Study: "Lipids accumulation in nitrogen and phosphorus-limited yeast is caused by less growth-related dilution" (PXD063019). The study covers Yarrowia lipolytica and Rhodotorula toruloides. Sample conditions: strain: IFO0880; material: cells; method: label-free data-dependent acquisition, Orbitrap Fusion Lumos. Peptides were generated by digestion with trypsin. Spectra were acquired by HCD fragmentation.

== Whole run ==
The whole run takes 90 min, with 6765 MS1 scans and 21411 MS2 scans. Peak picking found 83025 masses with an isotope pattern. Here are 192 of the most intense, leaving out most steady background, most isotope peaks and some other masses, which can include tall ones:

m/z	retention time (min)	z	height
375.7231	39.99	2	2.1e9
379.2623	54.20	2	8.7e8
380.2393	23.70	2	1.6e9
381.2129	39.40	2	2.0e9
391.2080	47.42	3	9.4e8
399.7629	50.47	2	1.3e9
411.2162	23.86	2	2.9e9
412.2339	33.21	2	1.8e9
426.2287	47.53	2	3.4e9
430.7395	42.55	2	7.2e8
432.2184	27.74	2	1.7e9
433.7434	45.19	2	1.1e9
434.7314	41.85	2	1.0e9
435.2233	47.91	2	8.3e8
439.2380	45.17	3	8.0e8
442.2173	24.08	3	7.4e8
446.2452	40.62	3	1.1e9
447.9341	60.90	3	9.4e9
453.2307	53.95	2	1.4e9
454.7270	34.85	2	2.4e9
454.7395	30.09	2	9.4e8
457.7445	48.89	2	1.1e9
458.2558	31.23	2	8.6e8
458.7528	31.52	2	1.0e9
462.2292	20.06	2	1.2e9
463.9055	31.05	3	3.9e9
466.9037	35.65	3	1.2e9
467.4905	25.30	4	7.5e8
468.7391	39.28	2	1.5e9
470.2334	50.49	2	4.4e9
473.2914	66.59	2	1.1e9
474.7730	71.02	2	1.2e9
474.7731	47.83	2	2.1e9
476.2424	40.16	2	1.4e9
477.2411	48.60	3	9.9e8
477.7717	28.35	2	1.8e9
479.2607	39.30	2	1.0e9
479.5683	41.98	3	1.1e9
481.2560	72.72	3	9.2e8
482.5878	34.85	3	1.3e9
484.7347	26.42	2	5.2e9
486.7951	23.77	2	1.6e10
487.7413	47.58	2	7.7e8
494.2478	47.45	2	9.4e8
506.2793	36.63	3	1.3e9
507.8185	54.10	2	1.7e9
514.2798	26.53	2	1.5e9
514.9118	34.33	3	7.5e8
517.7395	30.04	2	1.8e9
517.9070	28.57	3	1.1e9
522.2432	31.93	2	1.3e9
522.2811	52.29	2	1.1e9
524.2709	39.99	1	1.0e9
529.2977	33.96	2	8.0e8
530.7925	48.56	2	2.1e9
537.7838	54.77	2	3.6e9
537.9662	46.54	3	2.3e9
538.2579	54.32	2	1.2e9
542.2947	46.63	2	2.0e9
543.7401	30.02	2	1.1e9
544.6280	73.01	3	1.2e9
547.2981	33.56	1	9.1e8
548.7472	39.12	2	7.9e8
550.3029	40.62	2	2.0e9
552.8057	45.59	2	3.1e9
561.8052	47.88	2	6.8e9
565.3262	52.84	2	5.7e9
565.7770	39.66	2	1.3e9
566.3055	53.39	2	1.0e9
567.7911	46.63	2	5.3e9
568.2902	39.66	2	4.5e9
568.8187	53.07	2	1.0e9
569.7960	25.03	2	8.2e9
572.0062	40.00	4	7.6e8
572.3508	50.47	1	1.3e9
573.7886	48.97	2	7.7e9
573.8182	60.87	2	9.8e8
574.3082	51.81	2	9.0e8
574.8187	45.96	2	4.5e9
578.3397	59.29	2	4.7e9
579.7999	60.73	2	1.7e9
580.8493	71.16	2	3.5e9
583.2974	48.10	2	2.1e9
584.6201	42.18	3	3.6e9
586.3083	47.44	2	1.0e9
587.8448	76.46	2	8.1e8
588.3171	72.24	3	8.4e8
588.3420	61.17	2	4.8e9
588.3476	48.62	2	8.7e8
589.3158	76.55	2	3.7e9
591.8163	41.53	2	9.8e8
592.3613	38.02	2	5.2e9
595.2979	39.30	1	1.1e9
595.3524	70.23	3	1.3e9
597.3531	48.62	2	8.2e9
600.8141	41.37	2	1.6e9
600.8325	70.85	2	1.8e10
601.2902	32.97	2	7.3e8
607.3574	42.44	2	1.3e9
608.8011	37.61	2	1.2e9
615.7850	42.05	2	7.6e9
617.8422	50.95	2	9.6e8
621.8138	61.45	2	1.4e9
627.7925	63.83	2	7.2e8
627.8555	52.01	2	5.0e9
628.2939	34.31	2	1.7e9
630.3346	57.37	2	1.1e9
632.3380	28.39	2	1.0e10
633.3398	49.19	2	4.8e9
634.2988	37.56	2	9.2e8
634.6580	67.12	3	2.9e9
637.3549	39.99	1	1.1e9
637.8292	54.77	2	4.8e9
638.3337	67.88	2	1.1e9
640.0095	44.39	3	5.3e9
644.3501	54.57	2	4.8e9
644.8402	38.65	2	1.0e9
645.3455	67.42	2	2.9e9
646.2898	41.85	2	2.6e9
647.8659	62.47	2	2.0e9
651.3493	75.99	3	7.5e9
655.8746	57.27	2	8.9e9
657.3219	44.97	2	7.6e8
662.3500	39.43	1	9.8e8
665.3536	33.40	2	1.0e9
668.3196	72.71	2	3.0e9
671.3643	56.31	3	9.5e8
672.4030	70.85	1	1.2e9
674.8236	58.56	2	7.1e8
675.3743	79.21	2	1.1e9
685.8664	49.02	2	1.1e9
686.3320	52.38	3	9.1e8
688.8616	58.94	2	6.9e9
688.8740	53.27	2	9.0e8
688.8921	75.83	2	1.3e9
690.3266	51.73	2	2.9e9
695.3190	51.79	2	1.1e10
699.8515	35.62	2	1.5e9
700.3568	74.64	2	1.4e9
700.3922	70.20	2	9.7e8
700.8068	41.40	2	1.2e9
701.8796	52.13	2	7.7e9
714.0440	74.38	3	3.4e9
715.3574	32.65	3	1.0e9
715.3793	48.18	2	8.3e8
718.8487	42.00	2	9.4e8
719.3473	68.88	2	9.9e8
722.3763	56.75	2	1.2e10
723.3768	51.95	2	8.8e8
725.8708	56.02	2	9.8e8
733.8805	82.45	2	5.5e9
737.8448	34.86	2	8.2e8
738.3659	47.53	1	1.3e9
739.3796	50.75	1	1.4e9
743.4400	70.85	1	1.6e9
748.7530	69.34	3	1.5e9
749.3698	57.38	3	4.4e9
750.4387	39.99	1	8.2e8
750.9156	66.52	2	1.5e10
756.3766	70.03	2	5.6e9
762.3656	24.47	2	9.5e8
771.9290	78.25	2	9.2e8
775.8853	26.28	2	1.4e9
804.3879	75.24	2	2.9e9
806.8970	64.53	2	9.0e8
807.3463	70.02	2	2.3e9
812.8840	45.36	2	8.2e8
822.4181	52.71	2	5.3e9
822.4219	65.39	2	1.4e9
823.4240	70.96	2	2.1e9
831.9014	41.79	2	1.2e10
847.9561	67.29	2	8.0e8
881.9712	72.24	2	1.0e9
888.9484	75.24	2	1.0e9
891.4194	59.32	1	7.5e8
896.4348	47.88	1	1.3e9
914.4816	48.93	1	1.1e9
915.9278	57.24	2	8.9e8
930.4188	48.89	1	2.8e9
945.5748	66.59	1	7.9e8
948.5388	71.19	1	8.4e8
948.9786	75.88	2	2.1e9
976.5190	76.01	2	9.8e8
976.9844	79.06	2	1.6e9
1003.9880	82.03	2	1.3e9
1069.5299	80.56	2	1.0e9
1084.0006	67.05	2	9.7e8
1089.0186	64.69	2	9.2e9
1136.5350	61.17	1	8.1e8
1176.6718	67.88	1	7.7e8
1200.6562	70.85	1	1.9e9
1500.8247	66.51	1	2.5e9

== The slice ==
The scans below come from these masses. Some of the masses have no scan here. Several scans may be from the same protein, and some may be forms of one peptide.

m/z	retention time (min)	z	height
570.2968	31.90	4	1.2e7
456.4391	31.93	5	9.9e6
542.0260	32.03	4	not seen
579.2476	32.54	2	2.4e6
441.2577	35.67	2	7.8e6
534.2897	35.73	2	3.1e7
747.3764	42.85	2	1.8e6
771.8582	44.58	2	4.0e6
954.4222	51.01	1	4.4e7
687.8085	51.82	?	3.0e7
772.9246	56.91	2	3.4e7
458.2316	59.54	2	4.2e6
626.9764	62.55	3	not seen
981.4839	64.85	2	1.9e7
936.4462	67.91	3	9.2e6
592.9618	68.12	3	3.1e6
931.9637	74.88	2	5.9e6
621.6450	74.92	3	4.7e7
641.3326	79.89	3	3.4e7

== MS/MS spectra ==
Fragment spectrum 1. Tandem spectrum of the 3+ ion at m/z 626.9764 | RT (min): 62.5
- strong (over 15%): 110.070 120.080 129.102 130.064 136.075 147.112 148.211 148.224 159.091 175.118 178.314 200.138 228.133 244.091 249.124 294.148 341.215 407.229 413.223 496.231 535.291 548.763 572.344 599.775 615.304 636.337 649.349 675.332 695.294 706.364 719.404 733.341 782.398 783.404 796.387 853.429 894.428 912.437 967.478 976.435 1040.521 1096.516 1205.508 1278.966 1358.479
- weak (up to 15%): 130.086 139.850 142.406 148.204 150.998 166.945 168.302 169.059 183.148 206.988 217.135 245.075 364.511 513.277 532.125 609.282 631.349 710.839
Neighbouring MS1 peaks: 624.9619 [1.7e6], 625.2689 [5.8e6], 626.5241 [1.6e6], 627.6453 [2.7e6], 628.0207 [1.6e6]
Fragment assignments: 147.11 [y1], 294.15 [y2], 407.23 [y3], 535.29 [y4], 636.34 [y5], 783.40 [y6], 912.44 [y7], 649.35 [b7], 706.36 [b8], 853.43 [b9], 967.48 [b10], 1096.52 [b11], 548.76 [b11^2+], 129.10 [y1-18], 130.09 [y1-17], 719.40 [y6-64], 894.43 [y7-18], 169.06 [b2-17], 244.09 [internal NE], 249.12 [internal FT], 110.07 [imm H], 120.08 [imm F]
Possible peptides:
1. ANGGHVLGFNEFTQLM(+15.99)K | 99%

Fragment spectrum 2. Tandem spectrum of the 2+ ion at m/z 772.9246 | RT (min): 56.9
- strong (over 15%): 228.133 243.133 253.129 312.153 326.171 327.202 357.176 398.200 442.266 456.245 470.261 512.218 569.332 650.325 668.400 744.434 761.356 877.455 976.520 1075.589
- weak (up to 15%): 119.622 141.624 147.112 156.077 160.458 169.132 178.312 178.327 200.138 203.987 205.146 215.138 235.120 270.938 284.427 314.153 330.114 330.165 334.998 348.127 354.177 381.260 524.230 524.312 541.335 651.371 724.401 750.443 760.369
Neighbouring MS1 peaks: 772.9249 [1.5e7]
Fragment assignments: 156.08 [y1], 253.13 [y2], 354.18 [y3], 650.33 [y6], 877.46 [y8], 976.52 [y9], 1075.59 [y10], 243.13 [b2], 357.18 [b3], 470.26 [b4], 569.33 [b5], 668.40 [b6], 235.12 [y2-18], 760.37 [y7-18], 761.36 [y7-17], 651.37 [b6-17], 750.44 [b7-17], 215.14 [a2], 442.27 [a4], 541.34 [a5], 200.14 [internal NL-28], 228.13 [internal NL], 327.20 [internal NLV], 398.20 [internal PAQT], 456.25 [internal ENLV]
Possible peptides:
1. IENLVVVQPAQTPH | 99%

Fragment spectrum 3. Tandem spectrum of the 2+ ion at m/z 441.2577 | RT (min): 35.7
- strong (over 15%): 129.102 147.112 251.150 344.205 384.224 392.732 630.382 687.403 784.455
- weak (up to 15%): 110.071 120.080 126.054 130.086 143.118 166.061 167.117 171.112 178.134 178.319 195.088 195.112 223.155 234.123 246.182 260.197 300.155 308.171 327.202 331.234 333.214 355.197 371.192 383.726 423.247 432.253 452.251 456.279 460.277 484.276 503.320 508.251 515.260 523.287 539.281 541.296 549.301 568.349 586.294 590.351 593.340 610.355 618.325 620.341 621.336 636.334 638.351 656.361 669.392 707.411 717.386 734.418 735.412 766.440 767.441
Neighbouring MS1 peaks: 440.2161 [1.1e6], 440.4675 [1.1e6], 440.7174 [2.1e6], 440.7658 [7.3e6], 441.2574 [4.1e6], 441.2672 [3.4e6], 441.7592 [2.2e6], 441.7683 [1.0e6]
Fragment assignments: 147.11 [y1], 246.18 [y2], 333.21 [y3], 503.32 [y5], 590.35 [y6], 687.40 [y7], 344.21 [y7^2+], 784.46 [y8], 392.73 [y8^2+], 195.11 [b2], 549.30 [b6], 636.33 [b7], 129.10 [y1-18], 130.09 [y1-17], 669.39 [y7-18], 766.44 [y8-18], 383.73 [y8-18^2+], 618.33 [b7-18], 717.39 [b8-18], 167.12 [a2], 432.25 [precursor-18^2+], 143.12 [internal GL-28], 171.11 [internal GL], 355.20 [internal PSGL], 452.25 [internal PPSGL], 539.28 [internal PPSGLS], 541.30 [internal PSGLSV]
Possible peptides:
1. PPPSGLSVK | 99%

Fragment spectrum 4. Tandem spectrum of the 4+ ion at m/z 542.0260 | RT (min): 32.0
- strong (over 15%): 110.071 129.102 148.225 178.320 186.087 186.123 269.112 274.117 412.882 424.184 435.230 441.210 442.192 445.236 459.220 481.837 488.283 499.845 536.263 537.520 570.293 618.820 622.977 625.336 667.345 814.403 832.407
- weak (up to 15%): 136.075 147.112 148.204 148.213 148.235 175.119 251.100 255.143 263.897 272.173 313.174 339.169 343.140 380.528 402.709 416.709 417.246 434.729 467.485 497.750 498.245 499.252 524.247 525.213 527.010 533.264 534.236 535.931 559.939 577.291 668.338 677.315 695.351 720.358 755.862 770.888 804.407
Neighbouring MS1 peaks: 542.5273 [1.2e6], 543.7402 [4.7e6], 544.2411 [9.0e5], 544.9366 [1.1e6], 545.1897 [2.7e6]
Fragment assignments: 175.12 [y1], 417.25 [y3], 488.28 [y4], 625.34 [y5], 313.17 [y5^2+], 570.29 [y11^2+], 380.53 [y11^3+], 618.82 [y12^2+], 412.88 [y12^3+], 667.35 [y13^2+], 445.24 [y13^3+], 577.29 [y17^3+], 622.98 [y18^3+], 467.49 [y18^4+], 186.09 [b2], 695.35 [b7], 832.41 [b8], 416.71 [b8^2+], 720.36 [b15^2+], 770.89 [b16^2+], 559.94 [b17^3+], 339.17 [b7-18^2+], 814.40 [b8-18], 804.41 [a8], 537.52 [precursor-18^4+], 110.07 [imm H]
Possible peptides:
1. ANLHATSHPPPSASATHALER | 99%

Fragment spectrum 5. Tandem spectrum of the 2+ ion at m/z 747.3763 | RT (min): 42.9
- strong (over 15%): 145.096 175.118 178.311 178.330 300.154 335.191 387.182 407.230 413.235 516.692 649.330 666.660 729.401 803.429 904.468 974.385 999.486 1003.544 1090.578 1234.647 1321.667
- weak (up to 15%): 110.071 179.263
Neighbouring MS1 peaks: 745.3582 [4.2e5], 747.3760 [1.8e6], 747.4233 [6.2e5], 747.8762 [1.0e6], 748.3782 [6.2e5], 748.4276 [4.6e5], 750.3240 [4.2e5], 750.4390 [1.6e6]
Fragment assignments: 175.12 [y1], 803.43 [y7], 904.47 [y8], 1003.54 [y9], 1090.58 [y10], 1234.65 [y12], 1321.67 [y13], 145.10 [a2]
Possible peptides:
1. TASGSSVTDSLLAER | 99%

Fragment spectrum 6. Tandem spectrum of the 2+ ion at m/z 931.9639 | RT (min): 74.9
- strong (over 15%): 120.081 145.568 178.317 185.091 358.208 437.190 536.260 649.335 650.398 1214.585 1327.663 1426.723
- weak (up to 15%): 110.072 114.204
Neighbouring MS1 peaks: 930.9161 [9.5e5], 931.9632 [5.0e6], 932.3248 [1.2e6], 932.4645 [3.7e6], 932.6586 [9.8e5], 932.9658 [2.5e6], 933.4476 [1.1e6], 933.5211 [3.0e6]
Fragment assignments: 1214.59 [y10], 1327.66 [y11], 1426.72 [y12], 437.19 [b5], 536.26 [b6], 649.34 [b7], 110.07 [imm H], 120.08 [imm F]
Possible peptides:
1. ANGGHVLGFNEFTQLMK | 60%
2. anything else | 40%

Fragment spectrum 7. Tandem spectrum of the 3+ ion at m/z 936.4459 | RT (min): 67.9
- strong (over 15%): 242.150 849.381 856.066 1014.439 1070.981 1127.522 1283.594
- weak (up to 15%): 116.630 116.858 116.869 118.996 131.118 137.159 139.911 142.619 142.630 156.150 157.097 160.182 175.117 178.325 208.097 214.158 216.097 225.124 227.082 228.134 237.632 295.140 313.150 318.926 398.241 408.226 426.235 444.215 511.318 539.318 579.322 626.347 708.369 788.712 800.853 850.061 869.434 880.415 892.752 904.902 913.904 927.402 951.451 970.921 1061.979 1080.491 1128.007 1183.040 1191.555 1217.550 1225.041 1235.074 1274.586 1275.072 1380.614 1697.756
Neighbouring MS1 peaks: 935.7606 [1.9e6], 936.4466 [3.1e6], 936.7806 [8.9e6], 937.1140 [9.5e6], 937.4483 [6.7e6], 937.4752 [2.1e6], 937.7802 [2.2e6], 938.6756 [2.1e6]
Fragment assignments: 175.12 [y1], 579.32 [y5], 708.37 [y6], 880.42 [y8], 951.45 [y9], 1080.49 [y10], 1217.55 [y11], 1380.61 [y12], 800.85 [y14^2+], 1697.76 [y15], 849.38 [y15^2+], 913.90 [y16^2+], 970.92 [y17^2+], 1014.44 [y18^2+], 1070.98 [y19^2+], 1127.52 [y20^2+], 1191.56 [y21^2+], 1235.07 [y22^2+], 1283.59 [y23^2+], 856.07 [y23^3+], 242.15 [b2], 426.24 [b4], 904.90 [y16-18^2+], 1061.98 [y19-18^2+], 1183.04 [y21-17^2+], 1274.59 [y23-18^2+], 1275.07 [y23-17^2+], 225.12 [b2-17], 408.23 [b4-18], 214.16 [a2], 398.24 [a4], 216.10 [internal SQ], 295.14 [internal QPS-18], 313.15 [internal QPS], 539.32 [internal PSQIL], 626.35 [internal PSQILS]
Possible peptides:
1. LQPSQILSNEPGYYHEAGDESFGIR | 99%

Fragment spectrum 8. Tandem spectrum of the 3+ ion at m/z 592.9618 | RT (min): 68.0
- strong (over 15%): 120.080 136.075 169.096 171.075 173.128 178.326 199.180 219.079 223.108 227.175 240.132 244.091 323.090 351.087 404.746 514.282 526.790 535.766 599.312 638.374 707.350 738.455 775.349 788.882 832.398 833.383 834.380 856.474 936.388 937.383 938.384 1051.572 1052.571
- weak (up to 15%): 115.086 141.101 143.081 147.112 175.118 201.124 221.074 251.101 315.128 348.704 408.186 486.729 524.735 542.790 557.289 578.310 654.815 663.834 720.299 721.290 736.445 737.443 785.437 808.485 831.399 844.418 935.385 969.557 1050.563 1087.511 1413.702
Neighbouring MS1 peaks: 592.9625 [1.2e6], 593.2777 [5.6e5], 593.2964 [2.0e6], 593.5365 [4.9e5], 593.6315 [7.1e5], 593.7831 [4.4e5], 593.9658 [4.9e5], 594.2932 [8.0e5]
Fragment assignments: 175.12 [y1], 638.37 [y5], 785.44 [y6], 856.47 [y7], 969.56 [y8], 599.31 [y9^2+], 663.83 [y10^2+], 1413.70 [y11], 707.35 [y11^2+], 788.88 [y12^2+], 832.40 [y13^2+], 201.12 [b2], 173.13 [a2], 120.08 [imm F], 136.08 [imm Y]
Possible peptides:
1. ISYSEC(+125.05)IAFHNVIR | 99%

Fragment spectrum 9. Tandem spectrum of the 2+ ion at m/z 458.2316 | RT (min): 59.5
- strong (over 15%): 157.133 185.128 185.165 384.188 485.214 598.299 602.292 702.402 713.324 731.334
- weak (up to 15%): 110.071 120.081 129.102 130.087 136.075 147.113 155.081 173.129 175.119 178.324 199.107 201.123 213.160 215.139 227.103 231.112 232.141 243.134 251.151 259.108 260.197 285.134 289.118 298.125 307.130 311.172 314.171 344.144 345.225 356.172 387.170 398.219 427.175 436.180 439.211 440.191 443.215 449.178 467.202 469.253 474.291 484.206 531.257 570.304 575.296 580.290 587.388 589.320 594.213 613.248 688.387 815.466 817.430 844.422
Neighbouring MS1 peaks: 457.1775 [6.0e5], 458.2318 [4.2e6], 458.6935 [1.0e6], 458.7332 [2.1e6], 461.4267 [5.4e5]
Fragment assignments: no assignments
Possible peptides: no reliable match

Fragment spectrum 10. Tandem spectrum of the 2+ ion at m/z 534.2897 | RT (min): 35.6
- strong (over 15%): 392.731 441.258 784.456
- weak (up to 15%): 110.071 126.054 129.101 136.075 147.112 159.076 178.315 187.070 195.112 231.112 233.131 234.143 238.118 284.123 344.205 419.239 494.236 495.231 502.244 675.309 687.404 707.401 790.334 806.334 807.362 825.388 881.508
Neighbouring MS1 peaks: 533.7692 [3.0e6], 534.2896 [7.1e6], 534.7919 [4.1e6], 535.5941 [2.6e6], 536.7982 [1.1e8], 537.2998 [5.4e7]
Against scan 3, the neutral mass is about 186.06 Da heavier. Recurring here: scan 3's y1, y7, y7^2+, y8 and y8^2+.
Fragment assignments: 147.11 [y1], 687.40 [y7], 344.21 [y7^2+], 784.46 [y8], 392.73 [y8^2+], 881.51 [y9], 441.26 [y9^2+], 187.07 [b2], 284.12 [b3], 129.10 [y1-18], 159.08 [a2], 195.11 [internal PP]
Possible peptides:
1. DAPPPSGLSVK | 90%

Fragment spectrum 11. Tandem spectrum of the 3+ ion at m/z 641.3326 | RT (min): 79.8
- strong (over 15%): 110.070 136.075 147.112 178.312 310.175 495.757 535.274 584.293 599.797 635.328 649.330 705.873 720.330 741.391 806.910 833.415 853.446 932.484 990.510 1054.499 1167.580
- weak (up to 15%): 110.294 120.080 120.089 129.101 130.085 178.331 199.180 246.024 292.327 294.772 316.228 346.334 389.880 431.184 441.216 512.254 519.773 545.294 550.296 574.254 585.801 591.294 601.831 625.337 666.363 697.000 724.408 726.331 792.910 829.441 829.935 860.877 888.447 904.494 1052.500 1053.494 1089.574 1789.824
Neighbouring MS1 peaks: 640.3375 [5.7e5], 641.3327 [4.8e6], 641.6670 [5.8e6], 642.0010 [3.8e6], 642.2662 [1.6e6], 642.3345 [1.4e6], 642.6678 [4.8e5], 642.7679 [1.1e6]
Fragment assignments: 147.11 [y1], 310.18 [y2], 441.22 [y3], 512.25 [y4], 625.34 [y5], 724.41 [y6], 853.45 [y7], 990.51 [y8], 495.76 [y8^2+], 1089.57 [y9], 545.29 [y9^2+], 601.83 [y10^2+], 591.29 [b5], 720.33 [b6], 833.42 [b7], 932.48 [b8], 535.27 [b9^2+], 599.80 [b10^2+], 649.33 [b11^2+], 705.87 [b12^2+], 741.39 [b13^2+], 806.91 [b14^2+], 888.45 [b15^2+], 129.10 [y1-18], 130.09 [y1-17], 904.49 [a8], 635.33 [precursor-18^3+], 110.07 [imm H], 120.08 [imm F], 136.08 [imm Y]
Possible peptides:
1. RFASEELVHEVLAMYK | 99%

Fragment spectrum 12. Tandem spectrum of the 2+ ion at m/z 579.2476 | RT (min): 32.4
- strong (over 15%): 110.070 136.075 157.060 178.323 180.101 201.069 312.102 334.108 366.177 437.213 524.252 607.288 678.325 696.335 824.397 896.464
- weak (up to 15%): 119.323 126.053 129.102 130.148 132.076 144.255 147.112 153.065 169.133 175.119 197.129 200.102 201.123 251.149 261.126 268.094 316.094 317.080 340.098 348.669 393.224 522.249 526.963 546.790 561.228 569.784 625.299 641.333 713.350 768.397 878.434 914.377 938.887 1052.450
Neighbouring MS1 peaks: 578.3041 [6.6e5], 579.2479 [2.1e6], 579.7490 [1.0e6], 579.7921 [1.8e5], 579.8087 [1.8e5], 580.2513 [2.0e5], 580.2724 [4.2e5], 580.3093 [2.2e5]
Fragment assignments: 334.11 [y2], 366.18 [b3], 437.21 [b4], 524.25 [b5], 625.30 [b6], 696.34 [b7], 348.67 [b7^2+], 824.40 [b8], 1052.45 [b9], 316.09 [y2-18], 607.29 [b6-18], 678.33 [b7-18], 201.12 [a2], 200.10 [internal AQ], 251.15 [internal LH], 110.07 [imm H]
Possible peptides:
1. DLHASTAQC(+125.05)S | 99%

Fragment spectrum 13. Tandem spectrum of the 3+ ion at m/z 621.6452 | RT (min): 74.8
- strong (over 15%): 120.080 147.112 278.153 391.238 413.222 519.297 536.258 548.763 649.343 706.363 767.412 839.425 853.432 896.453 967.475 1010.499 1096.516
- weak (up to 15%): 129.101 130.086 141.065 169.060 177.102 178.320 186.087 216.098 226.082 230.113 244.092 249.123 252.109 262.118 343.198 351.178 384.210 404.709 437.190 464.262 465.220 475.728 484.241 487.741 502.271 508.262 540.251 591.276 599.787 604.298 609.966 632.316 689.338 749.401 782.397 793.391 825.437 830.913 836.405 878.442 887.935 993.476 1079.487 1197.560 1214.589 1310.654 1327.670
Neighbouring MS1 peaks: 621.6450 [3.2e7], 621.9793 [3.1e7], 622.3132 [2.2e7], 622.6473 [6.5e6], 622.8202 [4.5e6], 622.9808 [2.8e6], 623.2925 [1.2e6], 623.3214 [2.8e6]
Against scan 1, this peptide measures about 15.99 Da lighter. The peaks in common include scan 1's b7, b8, b9, b10, b11, b11^2+ and y1. Shifted by that mass: that scan's y2 to 278.15, y3 to 391.24, y4 to 519.30, y6 to 767.41, y7 to 896.45.
Fragment assignments: 147.11 [y1], 278.15 [y2], 391.24 [y3], 519.30 [y4], 767.41 [y6], 384.21 [y6^2+], 896.45 [y7], 1010.50 [y8], 1214.59 [y10], 1327.67 [y11], 782.40 [y13^2+], 839.43 [y15^2+], 186.09 [b2], 437.19 [b5], 536.26 [b6], 649.34 [b7], 706.36 [b8], 853.43 [b9], 967.48 [b10], 484.24 [b10^2+], 1096.52 [b11], 548.76 [b11^2+], 793.39 [b15^2+], 129.10 [y1-18], 130.09 [y1-17], 502.27 [y4-17], 749.40 [y6-18], 878.44 [y7-18], 993.48 [y8-17], 1197.56 [y10-17], 1310.65 [y11-17], 830.91 [y15-17^2+], 887.94 [y16-17^2+], 169.06 [b2-17], 226.08 [b3-17], 632.32 [b7-17], 689.34 [b8-17], 836.41 [b9-17], 475.73 [b10-17^2+], 1079.49 [b11-17], 540.25 [b11-17^2+], 508.26 [a6], 825.44 [a9], 216.10 [internal NE-28], 230.11 [internal TQ], 244.09 [internal NE], 249.12 [internal FT], 252.11 [internal GGH], 262.12 [internal FN], 343.20 [internal TQL], 351.18 [internal GGHV], 120.08 [imm F]
Possible peptides:
1. ANGGHVLGFNEFTQLMK | 99%

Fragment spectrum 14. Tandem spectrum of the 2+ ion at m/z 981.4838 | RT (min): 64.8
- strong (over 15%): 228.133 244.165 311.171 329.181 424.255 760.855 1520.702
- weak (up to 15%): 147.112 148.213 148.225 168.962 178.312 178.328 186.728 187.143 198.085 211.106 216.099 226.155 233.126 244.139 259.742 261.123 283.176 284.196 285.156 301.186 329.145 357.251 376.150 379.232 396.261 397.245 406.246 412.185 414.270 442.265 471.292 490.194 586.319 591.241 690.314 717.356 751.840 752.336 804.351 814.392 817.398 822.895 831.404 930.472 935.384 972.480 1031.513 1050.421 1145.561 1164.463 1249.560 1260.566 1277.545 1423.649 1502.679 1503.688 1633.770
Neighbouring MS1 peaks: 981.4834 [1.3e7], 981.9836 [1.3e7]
Fragment assignments: 147.11 [y1], 244.17 [y2], 357.25 [y3], 471.29 [y4], 586.32 [y5], 717.36 [y6], 831.40 [y7], 930.47 [y8], 1031.51 [y9], 1145.56 [y10], 1423.65 [y12], 1520.70 [y13], 760.86 [y13^2+], 1633.77 [y14], 228.13 [b2], 329.18 [b3], 442.27 [b4], 817.40 [b7], 226.16 [y2-18], 1502.68 [y13-18], 1503.69 [y13-17], 751.84 [y13-18^2+], 752.34 [y13-17^2+], 211.11 [b2-17], 311.17 [b3-18], 424.26 [b4-18], 301.19 [a3], 414.27 [a4], 972.48 [precursor-18^2+], 198.09 [internal NT-18], 216.10 [internal NT], 233.13 [internal PY-28], 261.12 [internal PY], 376.15 [internal PYD], 490.19 [internal PYDN], 591.24 [internal PYDNT]
Possible peptides:
1. LNTLPYDNTVNMDNIPK | 99%

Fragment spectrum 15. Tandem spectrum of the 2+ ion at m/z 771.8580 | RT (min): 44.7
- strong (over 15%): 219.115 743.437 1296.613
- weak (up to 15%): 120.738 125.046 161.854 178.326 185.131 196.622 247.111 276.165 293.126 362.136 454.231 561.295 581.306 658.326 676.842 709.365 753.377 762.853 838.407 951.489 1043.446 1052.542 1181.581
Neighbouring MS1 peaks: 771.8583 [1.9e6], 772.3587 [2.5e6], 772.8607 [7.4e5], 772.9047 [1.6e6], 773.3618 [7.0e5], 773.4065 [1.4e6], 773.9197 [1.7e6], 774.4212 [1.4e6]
Fragment assignments: 276.17 [y2], 581.31 [y5], 709.37 [y6], 838.41 [y7], 951.49 [y8], 1052.54 [y9], 1181.58 [y10], 1296.61 [y11], 247.11 [b2], 362.14 [b3], 219.12 [a2], 762.85 [precursor-18^2+]
Possible peptides:
1. M(+15.99)VDETLEQAYATR | 99%

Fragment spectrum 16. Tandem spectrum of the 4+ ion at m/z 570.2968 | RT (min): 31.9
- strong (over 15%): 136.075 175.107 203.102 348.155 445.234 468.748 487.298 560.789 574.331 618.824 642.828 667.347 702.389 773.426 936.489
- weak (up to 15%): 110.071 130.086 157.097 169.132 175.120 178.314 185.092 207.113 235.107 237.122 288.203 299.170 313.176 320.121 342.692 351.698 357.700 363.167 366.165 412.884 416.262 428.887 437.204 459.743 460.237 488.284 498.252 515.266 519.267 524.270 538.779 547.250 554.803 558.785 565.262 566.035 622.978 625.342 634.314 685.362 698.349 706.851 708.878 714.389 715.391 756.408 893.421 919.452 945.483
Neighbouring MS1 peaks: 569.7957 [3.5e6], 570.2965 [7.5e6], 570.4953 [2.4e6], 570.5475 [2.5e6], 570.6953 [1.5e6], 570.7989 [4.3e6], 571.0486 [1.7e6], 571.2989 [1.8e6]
Compared with scan 4, this peptide measures about 113.08 Da heavier. Shared peaks include that scan's y1, y4, y5, y5^2+, y13^2+, y13^3+ and y18^3+. Shifted by that mass: that scan's b2 to 299.17 (b3 here), b8 to 945.48 (b9 here).
Fragment assignments: 175.12 [y1], 488.28 [y4], 625.34 [y5], 313.18 [y5^2+], 667.35 [y13^2+], 445.23 [y13^3+], 622.98 [y18^3+], 524.27 [y20^4+], 299.17 [b3], 945.48 [b9], 618.82 [b12^2+], 412.88 [b12^3+], 566.04 [precursor-17^4+], 110.07 [imm H]
Possible peptides:
1. LANLHATSHPPPSASATHALER | 90%
Likely also present: TTYAQSAQIR/2 at m/z 569.80, with 203.10 [b2], 288.20 [y2], 366.17 [b3], 416.26 [y3], 437.20 [b4], 487.30 [y4], 565.26 [b5], 574.33 [y5], 702.39 [y6], 773.43 [y7], 936.49 [y8]

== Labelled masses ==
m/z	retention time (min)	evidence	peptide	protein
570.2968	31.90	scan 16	LANLHATSHPPPSASATHALER	Golgi SNAP receptor complex member 1 (A0A0K3CRN2)
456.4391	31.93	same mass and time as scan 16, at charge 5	LANLHATSHPPPSASATHALER	Golgi SNAP receptor complex member 1 (A0A0K3CRN2)
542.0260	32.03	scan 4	ANLHATSHPPPSASATHALER	Golgi SNAP receptor complex member 1 (A0A0K3CRN2)
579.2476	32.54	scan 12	DLHASTAQC(+125.05)S	Golgi SNAP receptor complex member 1 (A0A0K3CRN2)
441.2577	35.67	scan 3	PPPSGLSVK	Mitochondrial aspartate-glutamate transporter AGC1 (A0A0K3CJZ1)
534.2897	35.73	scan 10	DAPPPSGLSVK	Mitochondrial aspartate-glutamate transporter AGC1 (A0A0K3CJZ1)
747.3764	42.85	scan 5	TASGSSVTDSLLAER	Golgi SNAP receptor complex member 1 (A0A0K3CRN2)
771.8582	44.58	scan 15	M(+15.99)VDETLEQAYATR	Golgi SNAP receptor complex member 1 (A0A0K3CRN2)
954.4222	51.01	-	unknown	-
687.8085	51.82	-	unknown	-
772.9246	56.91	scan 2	IENLVVVQPAQTPH	Creatinase/aminopeptidase (A0A2T0A2N5)
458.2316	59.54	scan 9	unknown	-
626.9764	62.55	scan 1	ANGGHVLGFNEFTQLM(+15.99)K	Mitochondrial aspartate-glutamate transporter AGC1 (A0A0K3CJZ1)
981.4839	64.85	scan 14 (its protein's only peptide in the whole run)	LNTLPYDNTVNMDNIPK	Glycosyl transferase family 64 domain-domain containing protein (A0A2S9ZYH9) (rests on one peptide)
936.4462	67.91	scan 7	LQPSQILSNEPGYYHEAGDESFGIR	Creatinase/aminopeptidase (A0A2T0A2N5)
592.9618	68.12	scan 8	ISYSEC(+125.05)IAFHNVIR	Mitochondrial aspartate-glutamate transporter AGC1 (A0A0K3CJZ1)
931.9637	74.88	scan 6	ANGGHVLGFNEFTQLMK (uncertain)	Mitochondrial aspartate-glutamate transporter AGC1 (A0A0K3CJZ1), if the peptide is right
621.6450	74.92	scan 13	ANGGHVLGFNEFTQLMK	Mitochondrial aspartate-glutamate transporter AGC1 (A0A0K3CJZ1)
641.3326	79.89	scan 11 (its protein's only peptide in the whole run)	RFASEELVHEVLAMYK	serine--tRNA ligase (A0A061B197) (rests on one peptide)

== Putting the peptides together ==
- Scans 1, 3, 8, 10 and 13: 4 peptides of Mitochondrial aspartate-glutamate transporter AGC1 (FGENESH: predicted gene_9.465, A0A0K3CJZ1). These scans cover residues 25-35, 174-190 and 249-262 of its 693 residues. Scan 6 may belong here too.
- Scans 2 and 7: 2 peptides of Creatinase/aminopeptidase (AAT19DRAFT_9594, A0A2T0A2N5). These scans cover residues 562-600 of its 673 residues.
- Scans 4, 5, 12, 15 and 16: 5 peptides of Golgi SNAP receptor complex member 1 (FGENESH: predicted gene_17.81, A0A0K3CRN2). These scans cover residues 7-16, 68-89, 130-144 and 153-165 of its 227 residues.